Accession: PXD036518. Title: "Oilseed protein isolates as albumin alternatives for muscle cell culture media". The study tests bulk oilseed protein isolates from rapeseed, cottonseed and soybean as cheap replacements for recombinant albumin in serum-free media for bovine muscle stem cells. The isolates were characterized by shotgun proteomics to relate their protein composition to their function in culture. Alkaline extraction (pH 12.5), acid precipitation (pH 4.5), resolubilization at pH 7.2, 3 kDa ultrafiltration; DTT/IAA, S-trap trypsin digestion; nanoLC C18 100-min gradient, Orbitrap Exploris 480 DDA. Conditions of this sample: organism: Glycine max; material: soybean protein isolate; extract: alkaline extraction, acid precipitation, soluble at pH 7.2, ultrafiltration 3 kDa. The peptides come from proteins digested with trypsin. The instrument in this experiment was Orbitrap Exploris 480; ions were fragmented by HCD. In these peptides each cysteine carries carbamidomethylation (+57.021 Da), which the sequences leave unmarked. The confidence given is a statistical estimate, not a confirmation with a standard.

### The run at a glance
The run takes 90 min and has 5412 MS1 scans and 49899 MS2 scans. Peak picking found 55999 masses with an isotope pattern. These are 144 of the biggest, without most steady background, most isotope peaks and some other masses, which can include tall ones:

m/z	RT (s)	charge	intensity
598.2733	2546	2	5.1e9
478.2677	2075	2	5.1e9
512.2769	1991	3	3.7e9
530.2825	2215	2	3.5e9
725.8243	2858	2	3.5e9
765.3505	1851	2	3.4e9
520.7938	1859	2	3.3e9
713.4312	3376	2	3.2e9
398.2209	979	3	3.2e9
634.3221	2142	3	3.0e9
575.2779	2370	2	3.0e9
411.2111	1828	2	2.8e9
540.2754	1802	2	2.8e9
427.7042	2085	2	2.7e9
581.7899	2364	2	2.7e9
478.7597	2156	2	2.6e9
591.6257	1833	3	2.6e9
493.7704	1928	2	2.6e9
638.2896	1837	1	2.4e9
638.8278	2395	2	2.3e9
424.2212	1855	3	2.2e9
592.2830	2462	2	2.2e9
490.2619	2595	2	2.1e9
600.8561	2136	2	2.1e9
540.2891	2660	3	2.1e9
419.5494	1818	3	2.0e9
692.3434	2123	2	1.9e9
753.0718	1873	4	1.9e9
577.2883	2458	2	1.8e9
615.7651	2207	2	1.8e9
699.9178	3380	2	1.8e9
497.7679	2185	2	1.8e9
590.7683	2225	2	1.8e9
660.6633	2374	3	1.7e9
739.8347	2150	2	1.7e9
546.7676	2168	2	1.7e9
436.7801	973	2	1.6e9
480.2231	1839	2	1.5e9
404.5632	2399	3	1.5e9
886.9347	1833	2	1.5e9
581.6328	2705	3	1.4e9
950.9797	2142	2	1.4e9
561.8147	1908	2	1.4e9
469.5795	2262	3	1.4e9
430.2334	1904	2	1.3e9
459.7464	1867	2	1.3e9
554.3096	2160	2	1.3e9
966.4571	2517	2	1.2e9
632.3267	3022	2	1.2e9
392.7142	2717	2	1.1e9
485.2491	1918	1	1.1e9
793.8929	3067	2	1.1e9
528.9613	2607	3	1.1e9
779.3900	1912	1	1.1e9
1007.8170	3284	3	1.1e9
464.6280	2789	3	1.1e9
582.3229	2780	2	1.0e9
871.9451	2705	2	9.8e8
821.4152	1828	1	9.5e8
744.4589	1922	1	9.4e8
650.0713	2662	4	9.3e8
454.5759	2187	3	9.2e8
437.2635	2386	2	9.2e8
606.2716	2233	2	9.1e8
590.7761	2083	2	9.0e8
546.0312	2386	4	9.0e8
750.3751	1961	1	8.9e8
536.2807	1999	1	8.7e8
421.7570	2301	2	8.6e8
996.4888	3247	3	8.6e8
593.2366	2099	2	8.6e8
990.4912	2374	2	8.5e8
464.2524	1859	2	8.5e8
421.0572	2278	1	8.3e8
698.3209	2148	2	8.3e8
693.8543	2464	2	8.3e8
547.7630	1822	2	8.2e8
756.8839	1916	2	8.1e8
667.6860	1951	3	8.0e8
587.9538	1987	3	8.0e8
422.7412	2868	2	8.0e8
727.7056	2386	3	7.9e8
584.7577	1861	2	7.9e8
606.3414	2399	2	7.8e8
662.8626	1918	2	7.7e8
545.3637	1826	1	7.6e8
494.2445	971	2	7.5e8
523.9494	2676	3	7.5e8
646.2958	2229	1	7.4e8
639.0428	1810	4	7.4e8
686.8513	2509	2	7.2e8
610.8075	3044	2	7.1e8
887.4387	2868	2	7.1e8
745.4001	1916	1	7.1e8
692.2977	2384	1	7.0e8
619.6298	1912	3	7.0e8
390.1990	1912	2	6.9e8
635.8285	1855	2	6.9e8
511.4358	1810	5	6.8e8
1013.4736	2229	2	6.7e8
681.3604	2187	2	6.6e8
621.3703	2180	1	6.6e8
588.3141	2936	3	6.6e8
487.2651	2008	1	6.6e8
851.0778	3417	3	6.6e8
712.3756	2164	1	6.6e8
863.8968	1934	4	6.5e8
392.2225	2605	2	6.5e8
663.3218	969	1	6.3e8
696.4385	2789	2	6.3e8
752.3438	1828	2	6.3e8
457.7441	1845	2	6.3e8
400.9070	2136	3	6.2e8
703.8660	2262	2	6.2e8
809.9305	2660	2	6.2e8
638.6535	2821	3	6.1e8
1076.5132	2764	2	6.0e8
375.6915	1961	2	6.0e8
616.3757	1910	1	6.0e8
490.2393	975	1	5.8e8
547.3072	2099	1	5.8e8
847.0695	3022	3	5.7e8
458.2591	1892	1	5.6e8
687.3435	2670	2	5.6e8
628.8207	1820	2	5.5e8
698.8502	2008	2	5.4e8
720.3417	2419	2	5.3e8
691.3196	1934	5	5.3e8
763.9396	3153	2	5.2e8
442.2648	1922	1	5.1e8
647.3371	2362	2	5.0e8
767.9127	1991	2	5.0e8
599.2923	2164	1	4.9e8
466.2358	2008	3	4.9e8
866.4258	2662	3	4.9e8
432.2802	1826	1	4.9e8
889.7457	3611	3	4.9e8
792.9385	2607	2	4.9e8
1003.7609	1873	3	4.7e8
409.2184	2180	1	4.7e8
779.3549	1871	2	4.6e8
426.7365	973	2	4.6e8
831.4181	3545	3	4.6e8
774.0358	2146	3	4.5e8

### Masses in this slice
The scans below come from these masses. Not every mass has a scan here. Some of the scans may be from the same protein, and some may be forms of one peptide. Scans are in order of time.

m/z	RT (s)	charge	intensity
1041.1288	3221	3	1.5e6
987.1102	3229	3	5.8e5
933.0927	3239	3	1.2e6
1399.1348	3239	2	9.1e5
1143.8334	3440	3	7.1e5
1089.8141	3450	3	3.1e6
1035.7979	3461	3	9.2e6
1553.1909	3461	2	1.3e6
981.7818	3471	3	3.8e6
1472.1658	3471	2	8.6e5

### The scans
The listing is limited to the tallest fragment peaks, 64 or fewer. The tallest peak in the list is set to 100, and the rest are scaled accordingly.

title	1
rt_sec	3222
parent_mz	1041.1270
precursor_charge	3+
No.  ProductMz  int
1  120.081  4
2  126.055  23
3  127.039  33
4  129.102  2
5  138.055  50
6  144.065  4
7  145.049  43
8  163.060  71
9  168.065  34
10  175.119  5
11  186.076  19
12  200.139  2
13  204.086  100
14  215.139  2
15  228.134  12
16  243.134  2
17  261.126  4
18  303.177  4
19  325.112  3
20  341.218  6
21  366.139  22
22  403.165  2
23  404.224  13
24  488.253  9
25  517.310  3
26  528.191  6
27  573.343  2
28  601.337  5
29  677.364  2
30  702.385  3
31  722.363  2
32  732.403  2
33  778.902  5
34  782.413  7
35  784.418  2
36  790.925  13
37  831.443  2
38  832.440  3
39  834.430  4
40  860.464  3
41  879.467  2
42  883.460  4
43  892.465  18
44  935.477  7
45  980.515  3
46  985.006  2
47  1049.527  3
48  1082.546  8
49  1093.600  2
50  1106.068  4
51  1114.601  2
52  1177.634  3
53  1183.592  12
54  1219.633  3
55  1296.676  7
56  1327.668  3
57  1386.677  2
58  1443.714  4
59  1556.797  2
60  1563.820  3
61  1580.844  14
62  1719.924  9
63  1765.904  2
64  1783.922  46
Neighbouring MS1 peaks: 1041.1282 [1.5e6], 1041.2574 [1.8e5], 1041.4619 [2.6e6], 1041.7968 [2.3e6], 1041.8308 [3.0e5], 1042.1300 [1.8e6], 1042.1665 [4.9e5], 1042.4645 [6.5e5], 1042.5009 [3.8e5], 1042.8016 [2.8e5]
Possible peptides:
#1 LNLM[+15.9949]LTFTN[+1540.5285]ITQR, 0.90
Marked peaks: 175.119 y1 | 303.177 y2 | 404.224 y3 | 517.310 y4 | 732.403 y6 | 879.467 y7 | 980.515 y8 | 1093.600 y9 | 677.364 y11²⁺ | 228.134 b2 | 341.218 b3 | 488.253 b4 | 601.337 b5 | 702.385 b6 | 1177.634 b10 | 831.443 b7-H2O | 200.139 a2 | 573.343 a5 | 138.055 ox HexNAc fragment | 144.065 ox HexNAc fragment | 168.065 ox HexNAc-2H2O | 186.076 ox HexNAc-H2O | 204.086 ox HexNAc | 366.139 ox HexHexNAc | 528.191 ox Hex2HexNAc | 790.925 Y0²⁺ | 892.465 Y1²⁺ | 1580.844 Y0 | 1783.922 Y1 | 215.139 int(LT) | 261.126 int(LM[+15.9949]) | 120.081 Imm-F

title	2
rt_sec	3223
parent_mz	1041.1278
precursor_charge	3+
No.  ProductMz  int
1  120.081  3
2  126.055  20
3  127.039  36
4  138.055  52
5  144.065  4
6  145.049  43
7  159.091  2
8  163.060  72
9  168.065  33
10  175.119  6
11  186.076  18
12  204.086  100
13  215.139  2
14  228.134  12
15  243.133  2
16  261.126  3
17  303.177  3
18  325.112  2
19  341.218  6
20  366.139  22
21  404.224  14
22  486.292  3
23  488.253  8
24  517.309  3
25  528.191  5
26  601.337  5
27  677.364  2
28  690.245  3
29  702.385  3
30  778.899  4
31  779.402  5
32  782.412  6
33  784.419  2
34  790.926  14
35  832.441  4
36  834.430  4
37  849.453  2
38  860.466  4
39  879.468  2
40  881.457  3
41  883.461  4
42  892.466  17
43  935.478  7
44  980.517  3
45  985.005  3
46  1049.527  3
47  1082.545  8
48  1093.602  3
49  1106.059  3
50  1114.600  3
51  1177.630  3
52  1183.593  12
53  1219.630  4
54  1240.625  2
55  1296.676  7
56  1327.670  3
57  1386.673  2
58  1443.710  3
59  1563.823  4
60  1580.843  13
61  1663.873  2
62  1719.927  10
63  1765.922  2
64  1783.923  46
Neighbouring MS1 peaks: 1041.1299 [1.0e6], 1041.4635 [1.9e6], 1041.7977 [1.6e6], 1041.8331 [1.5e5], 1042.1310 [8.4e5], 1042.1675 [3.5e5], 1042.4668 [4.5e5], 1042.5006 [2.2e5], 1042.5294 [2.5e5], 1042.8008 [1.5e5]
Possible peptides:
#1 LNLM[+15.9949]LTFTN[+1540.5285]ITQR, 0.90
Marked peaks: 175.119 y1 | 303.177 y2 | 404.224 y3 | 517.309 y4 | 879.468 y7 | 980.517 y8 | 1093.602 y9 | 1240.625 y10 | 677.364 y11²⁺ | 228.134 b2 | 341.218 b3 | 488.253 b4 | 601.337 b5 | 702.385 b6 | 849.453 b7 | 1177.630 b10 | 138.055 ox HexNAc fragment | 144.065 ox HexNAc fragment | 168.065 ox HexNAc-2H2O | 186.076 ox HexNAc-H2O | 204.086 ox HexNAc | 366.139 ox HexHexNAc | 528.191 ox Hex2HexNAc | 790.926 Y0²⁺ | 892.466 Y1²⁺ | 1580.843 Y0 | 1783.923 Y1 | 215.139 int(LT) | 261.126 int(LM[+15.9949]) | 120.081 Imm-F

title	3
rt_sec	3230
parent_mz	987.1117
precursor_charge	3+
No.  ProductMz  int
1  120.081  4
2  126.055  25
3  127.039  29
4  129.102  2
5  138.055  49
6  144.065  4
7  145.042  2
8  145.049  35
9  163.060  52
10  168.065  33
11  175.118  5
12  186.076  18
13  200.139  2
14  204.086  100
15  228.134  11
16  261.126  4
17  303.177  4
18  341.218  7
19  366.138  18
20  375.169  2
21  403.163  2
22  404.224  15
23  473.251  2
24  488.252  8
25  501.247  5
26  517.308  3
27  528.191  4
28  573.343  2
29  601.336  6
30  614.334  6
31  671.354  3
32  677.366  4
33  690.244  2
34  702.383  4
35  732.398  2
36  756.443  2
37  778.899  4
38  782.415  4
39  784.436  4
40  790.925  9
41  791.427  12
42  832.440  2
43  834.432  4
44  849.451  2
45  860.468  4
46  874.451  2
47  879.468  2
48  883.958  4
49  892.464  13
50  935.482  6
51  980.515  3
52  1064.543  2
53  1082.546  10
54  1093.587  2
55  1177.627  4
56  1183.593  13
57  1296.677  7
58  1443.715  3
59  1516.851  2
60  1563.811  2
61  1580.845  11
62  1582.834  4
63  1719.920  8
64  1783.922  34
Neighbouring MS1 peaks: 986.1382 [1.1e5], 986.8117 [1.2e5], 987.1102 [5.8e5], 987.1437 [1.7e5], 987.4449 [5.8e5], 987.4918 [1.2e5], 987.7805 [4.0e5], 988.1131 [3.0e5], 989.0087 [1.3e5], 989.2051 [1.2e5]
Possible peptides:
#1 LNLM[+15.9949]LTFTN[+1378.4757]ITQR, 0.90
Marked peaks: 175.118 y1 | 303.177 y2 | 404.224 y3 | 517.308 y4 | 732.398 y6 | 879.468 y7 | 980.515 y8 | 677.366 y11²⁺ | 228.134 b2 | 341.218 b3 | 488.252 b4 | 601.336 b5 | 702.383 b6 | 849.451 b7 | 1064.543 b9 | 1177.627 b10 | 200.139 a2 | 573.343 a5 | 138.055 ox HexNAc fragment | 144.065 ox HexNAc fragment | 168.065 ox HexNAc-2H2O | 186.076 ox HexNAc-H2O | 204.086 ox HexNAc | 366.138 ox HexHexNAc | 528.191 ox Hex2HexNAc | 790.925 Y0²⁺ | 892.464 Y1²⁺ | 1580.845 Y0 | 1783.922 Y1 | 261.126 int(LM[+15.9949]) | 375.169 int(NLM[+15.9949]) | 120.081 Imm-F | 791.427 Y0²⁺ isotope

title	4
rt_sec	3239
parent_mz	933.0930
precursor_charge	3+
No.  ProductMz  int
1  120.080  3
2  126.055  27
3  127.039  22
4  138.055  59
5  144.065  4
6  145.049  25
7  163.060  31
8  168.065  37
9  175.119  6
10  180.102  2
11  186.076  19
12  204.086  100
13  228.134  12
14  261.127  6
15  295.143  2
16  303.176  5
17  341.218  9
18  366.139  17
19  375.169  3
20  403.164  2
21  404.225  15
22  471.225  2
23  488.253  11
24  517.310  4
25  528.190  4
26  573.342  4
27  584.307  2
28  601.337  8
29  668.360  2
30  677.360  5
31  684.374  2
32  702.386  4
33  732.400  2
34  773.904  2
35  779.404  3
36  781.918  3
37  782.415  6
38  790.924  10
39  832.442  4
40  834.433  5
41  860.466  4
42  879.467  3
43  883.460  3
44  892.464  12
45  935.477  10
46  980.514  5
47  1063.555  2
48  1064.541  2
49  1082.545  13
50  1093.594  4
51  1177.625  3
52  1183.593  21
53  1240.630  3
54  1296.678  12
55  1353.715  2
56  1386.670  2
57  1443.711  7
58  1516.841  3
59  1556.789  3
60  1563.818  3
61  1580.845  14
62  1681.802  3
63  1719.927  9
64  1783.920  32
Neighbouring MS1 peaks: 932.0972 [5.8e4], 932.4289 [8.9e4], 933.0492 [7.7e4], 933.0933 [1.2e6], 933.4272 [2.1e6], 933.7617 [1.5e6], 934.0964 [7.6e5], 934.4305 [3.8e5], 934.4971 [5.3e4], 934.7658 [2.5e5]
Possible peptides:
#1 LNLM[+15.9949]LTFTN[+1216.4229]ITQR, 0.90
Marked peaks: 175.119 y1 | 303.176 y2 | 404.225 y3 | 517.310 y4 | 732.400 y6 | 879.467 y7 | 980.514 y8 | 1093.594 y9 | 1240.630 y10 | 1353.715 y11 | 677.360 y11²⁺ | 228.134 b2 | 341.218 b3 | 488.253 b4 | 601.337 b5 | 702.386 b6 | 1064.541 b9 | 1177.625 b10 | 668.360 y11-H2O²⁺ | 471.225 b4-NH3 | 584.307 b5-NH3 | 684.374 b6-H2O | 573.342 a5 | 138.055 ox HexNAc fragment | 144.065 ox HexNAc fragment | 168.065 ox HexNAc-2H2O | 186.076 ox HexNAc-H2O | 204.086 ox HexNAc | 366.139 ox HexHexNAc | 528.190 ox Hex2HexNAc | 790.924 Y0²⁺ | 892.464 Y1²⁺ | 1580.845 Y0 | 1783.920 Y1 | 261.127 int(LM[+15.9949]) | 375.169 int(NLM[+15.9949]) | 120.080 Imm-F

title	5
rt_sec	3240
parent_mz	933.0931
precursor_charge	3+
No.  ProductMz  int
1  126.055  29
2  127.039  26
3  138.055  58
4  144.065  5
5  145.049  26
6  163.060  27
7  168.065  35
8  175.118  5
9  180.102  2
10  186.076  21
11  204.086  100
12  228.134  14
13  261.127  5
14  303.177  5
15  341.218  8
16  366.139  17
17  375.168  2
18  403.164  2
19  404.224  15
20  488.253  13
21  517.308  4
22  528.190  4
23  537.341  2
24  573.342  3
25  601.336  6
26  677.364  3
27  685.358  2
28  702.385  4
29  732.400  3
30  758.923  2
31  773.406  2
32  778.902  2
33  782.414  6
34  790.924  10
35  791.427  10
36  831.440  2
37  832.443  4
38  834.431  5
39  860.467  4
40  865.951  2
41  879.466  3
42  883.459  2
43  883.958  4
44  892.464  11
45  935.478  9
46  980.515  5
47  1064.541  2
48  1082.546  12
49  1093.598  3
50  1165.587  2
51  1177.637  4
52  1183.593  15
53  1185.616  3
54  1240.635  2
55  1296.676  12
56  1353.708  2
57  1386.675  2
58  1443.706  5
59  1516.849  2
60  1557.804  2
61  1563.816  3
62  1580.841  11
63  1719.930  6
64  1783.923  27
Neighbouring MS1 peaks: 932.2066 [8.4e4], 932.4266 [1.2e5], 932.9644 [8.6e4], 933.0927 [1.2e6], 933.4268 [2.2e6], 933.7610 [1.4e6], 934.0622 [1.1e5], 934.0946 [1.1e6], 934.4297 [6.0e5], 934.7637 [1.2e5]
Possible peptides:
#1 LNLM[+15.9949]LTFTN[+1216.4229]ITQR, 0.90
Marked peaks: 175.118 y1 | 303.177 y2 | 404.224 y3 | 517.308 y4 | 732.400 y6 | 879.466 y7 | 980.515 y8 | 1093.598 y9 | 1240.635 y10 | 1353.708 y11 | 677.364 y11²⁺ | 228.134 b2 | 341.218 b3 | 488.253 b4 | 601.336 b5 | 702.385 b6 | 1064.541 b9 | 1177.637 b10 | 537.341 b5-CH4SO | 685.358 b6-NH3 | 831.440 b7-H2O | 573.342 a5 | 138.055 ox HexNAc fragment | 144.065 ox HexNAc fragment | 168.065 ox HexNAc-2H2O | 186.076 ox HexNAc-H2O | 204.086 ox HexNAc | 366.139 ox HexHexNAc | 528.190 ox Hex2HexNAc | 790.924 Y0²⁺ | 892.464 Y1²⁺ | 1580.841 Y0 | 1783.923 Y1 | 261.127 int(LM[+15.9949]) | 375.168 int(NLM[+15.9949]) | 791.427 Y0²⁺ isotope

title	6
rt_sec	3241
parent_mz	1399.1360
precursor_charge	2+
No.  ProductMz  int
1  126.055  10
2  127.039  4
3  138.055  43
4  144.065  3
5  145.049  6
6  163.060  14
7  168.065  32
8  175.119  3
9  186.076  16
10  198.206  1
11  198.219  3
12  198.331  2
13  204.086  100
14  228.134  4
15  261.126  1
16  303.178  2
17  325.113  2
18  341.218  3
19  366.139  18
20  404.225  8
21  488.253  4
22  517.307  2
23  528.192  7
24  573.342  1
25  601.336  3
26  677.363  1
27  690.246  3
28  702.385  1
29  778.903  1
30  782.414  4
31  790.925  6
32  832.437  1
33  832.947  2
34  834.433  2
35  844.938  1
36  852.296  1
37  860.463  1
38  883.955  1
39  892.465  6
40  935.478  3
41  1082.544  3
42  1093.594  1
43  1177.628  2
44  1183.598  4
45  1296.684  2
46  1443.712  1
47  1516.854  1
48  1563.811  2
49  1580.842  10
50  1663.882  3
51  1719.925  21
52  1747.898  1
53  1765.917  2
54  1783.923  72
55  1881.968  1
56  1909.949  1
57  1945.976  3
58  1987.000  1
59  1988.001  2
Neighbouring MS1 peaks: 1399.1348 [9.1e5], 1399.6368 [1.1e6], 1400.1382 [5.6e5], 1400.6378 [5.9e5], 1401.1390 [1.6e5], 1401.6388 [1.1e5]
Possible peptides:
#1 LNLM[+15.9949]LTFTN[+1216.4229]ITQR, 0.90
Marked peaks: 175.119 y1 | 303.178 y2 | 404.225 y3 | 517.307 y4 | 1093.594 y9 | 677.363 y11²⁺ | 228.134 b2 | 341.218 b3 | 488.253 b4 | 601.336 b5 | 702.385 b6 | 1177.628 b10 | 573.342 a5 | 138.055 ox HexNAc fragment | 144.065 ox HexNAc fragment | 168.065 ox HexNAc-2H2O | 186.076 ox HexNAc-H2O | 204.086 ox HexNAc | 366.139 ox HexHexNAc | 528.192 ox Hex2HexNAc | 790.925 Y0²⁺ | 892.465 Y1²⁺ | 1580.842 Y0 | 1783.923 Y1 | 1987.000 Y2 | 261.126 int(LM[+15.9949]) | 1988.001 Y2 isotope

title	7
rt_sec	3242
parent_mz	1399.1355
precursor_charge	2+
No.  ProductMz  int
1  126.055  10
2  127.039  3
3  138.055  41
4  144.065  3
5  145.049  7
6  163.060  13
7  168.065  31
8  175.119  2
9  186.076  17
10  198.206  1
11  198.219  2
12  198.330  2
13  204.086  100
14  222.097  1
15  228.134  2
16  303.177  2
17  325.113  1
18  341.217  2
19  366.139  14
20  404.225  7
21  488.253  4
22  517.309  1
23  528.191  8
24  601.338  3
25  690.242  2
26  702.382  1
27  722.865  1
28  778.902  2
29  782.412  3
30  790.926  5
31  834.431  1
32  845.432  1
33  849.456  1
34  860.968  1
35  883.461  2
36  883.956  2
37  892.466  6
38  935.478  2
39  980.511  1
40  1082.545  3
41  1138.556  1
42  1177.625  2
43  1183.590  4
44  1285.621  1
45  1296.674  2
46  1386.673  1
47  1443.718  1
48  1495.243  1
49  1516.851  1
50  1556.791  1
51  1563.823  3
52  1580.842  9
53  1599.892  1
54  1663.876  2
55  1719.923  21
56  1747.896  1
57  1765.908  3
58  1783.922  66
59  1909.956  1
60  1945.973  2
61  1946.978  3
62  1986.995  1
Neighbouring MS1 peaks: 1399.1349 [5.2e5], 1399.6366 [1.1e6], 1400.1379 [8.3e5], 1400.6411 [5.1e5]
Possible peptides:
#1 LNLM[+15.9949]LTFTN[+1216.4229]ITQR, 0.90
Marked peaks: 175.119 y1 | 303.177 y2 | 404.225 y3 | 517.309 y4 | 980.511 y8 | 228.134 b2 | 341.217 b3 | 488.253 b4 | 601.338 b5 | 702.382 b6 | 849.456 b7 | 1177.625 b10 | 138.055 ox HexNAc fragment | 144.065 ox HexNAc fragment | 168.065 ox HexNAc-2H2O | 186.076 ox HexNAc-H2O | 204.086 ox HexNAc | 366.139 ox HexHexNAc | 528.191 ox Hex2HexNAc | 790.926 Y0²⁺ | 892.466 Y1²⁺ | 1580.842 Y0 | 1783.922 Y1 | 1986.995 Y2

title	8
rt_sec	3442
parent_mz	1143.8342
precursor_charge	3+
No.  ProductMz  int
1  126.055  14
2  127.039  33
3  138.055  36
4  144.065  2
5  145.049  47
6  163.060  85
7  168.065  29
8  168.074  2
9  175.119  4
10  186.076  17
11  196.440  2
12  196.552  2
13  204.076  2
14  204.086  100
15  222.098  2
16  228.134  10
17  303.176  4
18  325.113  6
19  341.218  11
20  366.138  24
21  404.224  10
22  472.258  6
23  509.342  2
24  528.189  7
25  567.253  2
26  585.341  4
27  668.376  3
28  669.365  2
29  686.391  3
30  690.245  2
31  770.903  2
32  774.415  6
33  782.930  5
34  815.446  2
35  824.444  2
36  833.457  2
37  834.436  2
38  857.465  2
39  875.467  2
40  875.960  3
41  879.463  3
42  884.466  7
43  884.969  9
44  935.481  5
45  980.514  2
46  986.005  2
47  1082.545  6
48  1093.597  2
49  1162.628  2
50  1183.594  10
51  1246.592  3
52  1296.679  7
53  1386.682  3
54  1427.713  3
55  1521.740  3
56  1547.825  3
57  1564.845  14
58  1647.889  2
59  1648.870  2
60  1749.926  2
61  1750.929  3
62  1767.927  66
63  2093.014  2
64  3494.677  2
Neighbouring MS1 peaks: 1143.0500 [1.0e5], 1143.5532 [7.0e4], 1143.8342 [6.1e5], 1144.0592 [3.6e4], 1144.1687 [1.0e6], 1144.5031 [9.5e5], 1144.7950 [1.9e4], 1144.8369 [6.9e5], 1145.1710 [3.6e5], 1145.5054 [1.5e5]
Possible peptides:
#1 LNLMLTFTN[+1864.6342]ITQR, 0.90
Marked peaks: 175.119 y1 | 303.176 y2 | 404.224 y3 | 879.463 y7 | 980.514 y8 | 1093.597 y9 | 669.365 y11²⁺ | 228.134 b2 | 341.218 b3 | 472.258 b4 | 585.341 b5 | 686.391 b6 | 833.457 b7 | 668.376 b6-H2O | 815.446 b7-H2O | 138.055 ox HexNAc fragment | 144.065 ox HexNAc fragment | 168.065 ox HexNAc-2H2O | 186.076 ox HexNAc-H2O | 204.086 ox HexNAc | 366.138 ox HexHexNAc | 528.189 ox Hex2HexNAc | 782.930 Y0²⁺ | 884.466 Y1²⁺ | 986.005 Y2²⁺ | 1564.845 Y0 | 1767.927 Y1 | 884.969 Y1²⁺ isotope

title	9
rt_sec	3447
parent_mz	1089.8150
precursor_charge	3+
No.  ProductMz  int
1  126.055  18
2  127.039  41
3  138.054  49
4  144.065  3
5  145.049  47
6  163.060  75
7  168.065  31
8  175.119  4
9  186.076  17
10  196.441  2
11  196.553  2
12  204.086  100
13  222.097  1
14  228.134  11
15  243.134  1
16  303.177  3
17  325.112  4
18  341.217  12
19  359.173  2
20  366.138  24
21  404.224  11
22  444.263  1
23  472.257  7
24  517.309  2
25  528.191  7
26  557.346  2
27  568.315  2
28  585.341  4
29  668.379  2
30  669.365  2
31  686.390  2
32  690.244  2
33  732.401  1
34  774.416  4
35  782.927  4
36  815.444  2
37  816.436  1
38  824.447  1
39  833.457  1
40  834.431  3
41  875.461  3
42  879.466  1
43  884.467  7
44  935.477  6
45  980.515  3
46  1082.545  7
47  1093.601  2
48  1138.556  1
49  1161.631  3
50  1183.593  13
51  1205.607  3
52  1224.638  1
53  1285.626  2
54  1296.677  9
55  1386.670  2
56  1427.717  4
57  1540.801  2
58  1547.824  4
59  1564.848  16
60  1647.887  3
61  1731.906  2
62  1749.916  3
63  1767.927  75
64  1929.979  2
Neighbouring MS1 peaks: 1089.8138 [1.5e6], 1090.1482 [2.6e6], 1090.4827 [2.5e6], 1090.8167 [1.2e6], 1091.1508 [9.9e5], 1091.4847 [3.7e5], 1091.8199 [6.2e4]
Possible peptides:
#1 LNLMLTFTN[+1702.5813]ITQR, 0.90
Marked peaks: 175.119 y1 | 303.177 y2 | 404.224 y3 | 517.309 y4 | 732.401 y6 | 879.466 y7 | 980.515 y8 | 1093.601 y9 | 1224.638 y10 | 669.365 y11²⁺ | 228.134 b2 | 341.217 b3 | 472.257 b4 | 585.341 b5 | 686.390 b6 | 833.457 b7 | 1161.631 b10 | 568.315 b5-NH3 | 668.379 b6-H2O | 815.444 b7-H2O | 816.436 b7-NH3 | 444.263 a4 | 557.346 a5 | 138.054 ox HexNAc fragment | 144.065 ox HexNAc fragment | 168.065 ox HexNAc-2H2O | 186.076 ox HexNAc-H2O | 204.086 ox HexNAc | 366.138 ox HexHexNAc | 528.191 ox Hex2HexNAc | 782.927 Y0²⁺ | 884.467 Y1²⁺ | 1564.848 Y0 | 1767.927 Y1 | 359.173 int(NLM)

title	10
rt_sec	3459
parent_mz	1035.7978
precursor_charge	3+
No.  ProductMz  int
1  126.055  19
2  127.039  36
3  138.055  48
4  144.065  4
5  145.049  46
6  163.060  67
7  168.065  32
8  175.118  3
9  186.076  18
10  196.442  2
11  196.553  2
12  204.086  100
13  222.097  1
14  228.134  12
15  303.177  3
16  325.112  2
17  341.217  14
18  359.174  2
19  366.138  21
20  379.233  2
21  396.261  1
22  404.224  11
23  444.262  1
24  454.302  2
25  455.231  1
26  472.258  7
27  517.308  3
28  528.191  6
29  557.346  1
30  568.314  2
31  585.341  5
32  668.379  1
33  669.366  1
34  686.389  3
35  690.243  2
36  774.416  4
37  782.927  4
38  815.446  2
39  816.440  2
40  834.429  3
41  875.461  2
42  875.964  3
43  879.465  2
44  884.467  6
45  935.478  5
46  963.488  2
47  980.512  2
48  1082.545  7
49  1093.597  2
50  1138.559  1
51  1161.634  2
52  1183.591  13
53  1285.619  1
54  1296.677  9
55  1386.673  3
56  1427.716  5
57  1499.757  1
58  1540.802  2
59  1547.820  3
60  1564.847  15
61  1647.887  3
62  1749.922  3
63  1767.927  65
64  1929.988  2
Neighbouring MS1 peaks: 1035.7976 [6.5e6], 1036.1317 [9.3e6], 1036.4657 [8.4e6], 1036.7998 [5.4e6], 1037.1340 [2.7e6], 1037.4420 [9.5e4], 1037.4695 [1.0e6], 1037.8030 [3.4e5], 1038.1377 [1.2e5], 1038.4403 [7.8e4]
Possible peptides:
#1 LNLMLTFTN[+1540.5285]ITQR, 0.90
Marked peaks: 175.118 y1 | 303.177 y2 | 404.224 y3 | 517.308 y4 | 879.465 y7 | 980.512 y8 | 1093.597 y9 | 669.366 y11²⁺ | 228.134 b2 | 341.217 b3 | 472.258 b4 | 585.341 b5 | 686.389 b6 | 1161.634 b10 | 963.488 y8-NH3 | 455.231 b4-NH3 | 568.314 b5-NH3 | 668.379 b6-H2O | 815.446 b7-H2O | 444.262 a4 | 557.346 a5 | 138.055 ox HexNAc fragment | 144.065 ox HexNAc fragment | 168.065 ox HexNAc-2H2O | 186.076 ox HexNAc-H2O | 204.086 ox HexNAc | 366.138 ox HexHexNAc | 528.191 ox Hex2HexNAc | 782.927 Y0²⁺ | 884.467 Y1²⁺ | 1564.847 Y0 | 1767.927 Y1 | 359.174 int(NLM)

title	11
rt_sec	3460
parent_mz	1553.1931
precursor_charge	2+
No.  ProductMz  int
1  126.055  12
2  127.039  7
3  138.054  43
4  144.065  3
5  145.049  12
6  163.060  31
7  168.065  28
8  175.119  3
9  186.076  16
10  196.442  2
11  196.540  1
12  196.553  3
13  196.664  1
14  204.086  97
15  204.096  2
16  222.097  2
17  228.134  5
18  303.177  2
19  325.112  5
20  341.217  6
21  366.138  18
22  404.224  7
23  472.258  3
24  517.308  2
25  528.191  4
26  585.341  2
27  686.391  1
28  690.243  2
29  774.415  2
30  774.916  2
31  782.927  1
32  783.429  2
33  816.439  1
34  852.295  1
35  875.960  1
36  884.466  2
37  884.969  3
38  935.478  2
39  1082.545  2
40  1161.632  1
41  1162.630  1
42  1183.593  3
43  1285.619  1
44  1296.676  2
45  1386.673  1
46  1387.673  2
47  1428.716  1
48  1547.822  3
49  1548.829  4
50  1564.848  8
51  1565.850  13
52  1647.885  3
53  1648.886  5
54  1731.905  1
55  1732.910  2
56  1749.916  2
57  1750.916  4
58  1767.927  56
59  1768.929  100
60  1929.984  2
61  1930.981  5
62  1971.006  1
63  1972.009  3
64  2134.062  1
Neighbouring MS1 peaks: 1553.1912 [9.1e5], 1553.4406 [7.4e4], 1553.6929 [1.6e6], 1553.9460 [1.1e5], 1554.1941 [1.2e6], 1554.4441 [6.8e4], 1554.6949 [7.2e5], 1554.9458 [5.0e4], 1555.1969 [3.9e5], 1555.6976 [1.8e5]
Possible peptides:
#1 LNLMLTFTN[+1540.5285]ITQR, 0.90
Marked peaks: 175.119 y1 | 303.177 y2 | 404.224 y3 | 517.308 y4 | 228.134 b2 | 341.217 b3 | 472.258 b4 | 585.341 b5 | 686.391 b6 | 1161.632 b10 | 138.054 ox HexNAc fragment | 144.065 ox HexNAc fragment | 168.065 ox HexNAc-2H2O | 186.076 ox HexNAc-H2O | 204.086 ox HexNAc | 366.138 ox HexHexNAc | 528.191 ox Hex2HexNAc | 782.927 Y0²⁺ | 884.466 Y1²⁺ | 1564.848 Y0 | 1767.927 Y1 | 1971.006 Y2 | 884.969 Y1²⁺ isotope | 1162.630 b10 isotope | 1565.850 Y0 isotope | 1768.929 Y1 isotope | 1972.009 Y2 isotope

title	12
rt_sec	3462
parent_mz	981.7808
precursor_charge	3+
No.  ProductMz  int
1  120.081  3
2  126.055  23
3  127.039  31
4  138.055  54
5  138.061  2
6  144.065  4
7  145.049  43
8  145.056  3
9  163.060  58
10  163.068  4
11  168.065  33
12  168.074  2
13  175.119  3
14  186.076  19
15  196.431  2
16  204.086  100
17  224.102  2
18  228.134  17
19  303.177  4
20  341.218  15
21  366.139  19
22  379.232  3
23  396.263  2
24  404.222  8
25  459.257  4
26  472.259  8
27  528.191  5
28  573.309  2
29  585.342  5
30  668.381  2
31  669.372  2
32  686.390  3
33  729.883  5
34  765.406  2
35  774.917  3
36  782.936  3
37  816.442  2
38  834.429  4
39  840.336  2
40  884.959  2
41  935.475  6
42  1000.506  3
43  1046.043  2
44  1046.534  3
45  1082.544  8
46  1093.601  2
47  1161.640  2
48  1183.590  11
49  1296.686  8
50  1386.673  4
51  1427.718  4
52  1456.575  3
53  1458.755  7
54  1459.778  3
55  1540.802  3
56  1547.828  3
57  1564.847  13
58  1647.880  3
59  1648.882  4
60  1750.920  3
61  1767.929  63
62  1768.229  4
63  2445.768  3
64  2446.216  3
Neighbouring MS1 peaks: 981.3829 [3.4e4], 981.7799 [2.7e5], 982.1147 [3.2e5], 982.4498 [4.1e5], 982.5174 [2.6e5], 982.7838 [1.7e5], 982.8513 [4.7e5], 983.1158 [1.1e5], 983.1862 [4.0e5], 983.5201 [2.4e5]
Possible peptides:
#1 LNLMLTFTN[+1378.4757]ITQR, 0.90
Marked peaks: 175.119 y1 | 303.177 y2 | 404.222 y3 | 1093.601 y9 | 669.372 y11²⁺ | 228.134 b2 | 341.218 b3 | 472.259 b4 | 585.342 b5 | 686.390 b6 | 1161.640 b10 | 668.381 b6-H2O | 138.055 ox HexNAc fragment | 144.065 ox HexNAc fragment | 168.065 ox HexNAc-2H2O | 186.076 ox HexNAc-H2O | 204.086 ox HexNAc | 366.139 ox HexHexNAc | 528.191 ox Hex2HexNAc | 782.936 Y0²⁺ | 1564.847 Y0 | 1767.929 Y1 | 120.081 Imm-F

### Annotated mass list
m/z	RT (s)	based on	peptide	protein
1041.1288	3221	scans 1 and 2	LNLM[+15.9949]LTFTN[+1540.5285]ITQR	SBP
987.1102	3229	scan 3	LNLM[+15.9949]LTFTN[+1378.4757]ITQR	SBP
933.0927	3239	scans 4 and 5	LNLM[+15.9949]LTFTN[+1216.4229]ITQR	SBP
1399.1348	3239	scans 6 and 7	LNLM[+15.9949]LTFTN[+1216.4229]ITQR	SBP
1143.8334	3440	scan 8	LNLMLTFTN[+1864.6342]ITQR	SBP
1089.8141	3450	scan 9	LNLMLTFTN[+1702.5813]ITQR	SBP
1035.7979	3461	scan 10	LNLMLTFTN[+1540.5285]ITQR	SBP
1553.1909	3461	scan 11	LNLMLTFTN[+1540.5285]ITQR	SBP
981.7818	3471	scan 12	LNLMLTFTN[+1378.4757]ITQR	SBP
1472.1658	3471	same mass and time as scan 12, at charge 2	LNLMLTFTN[+1378.4757]ITQR	SBP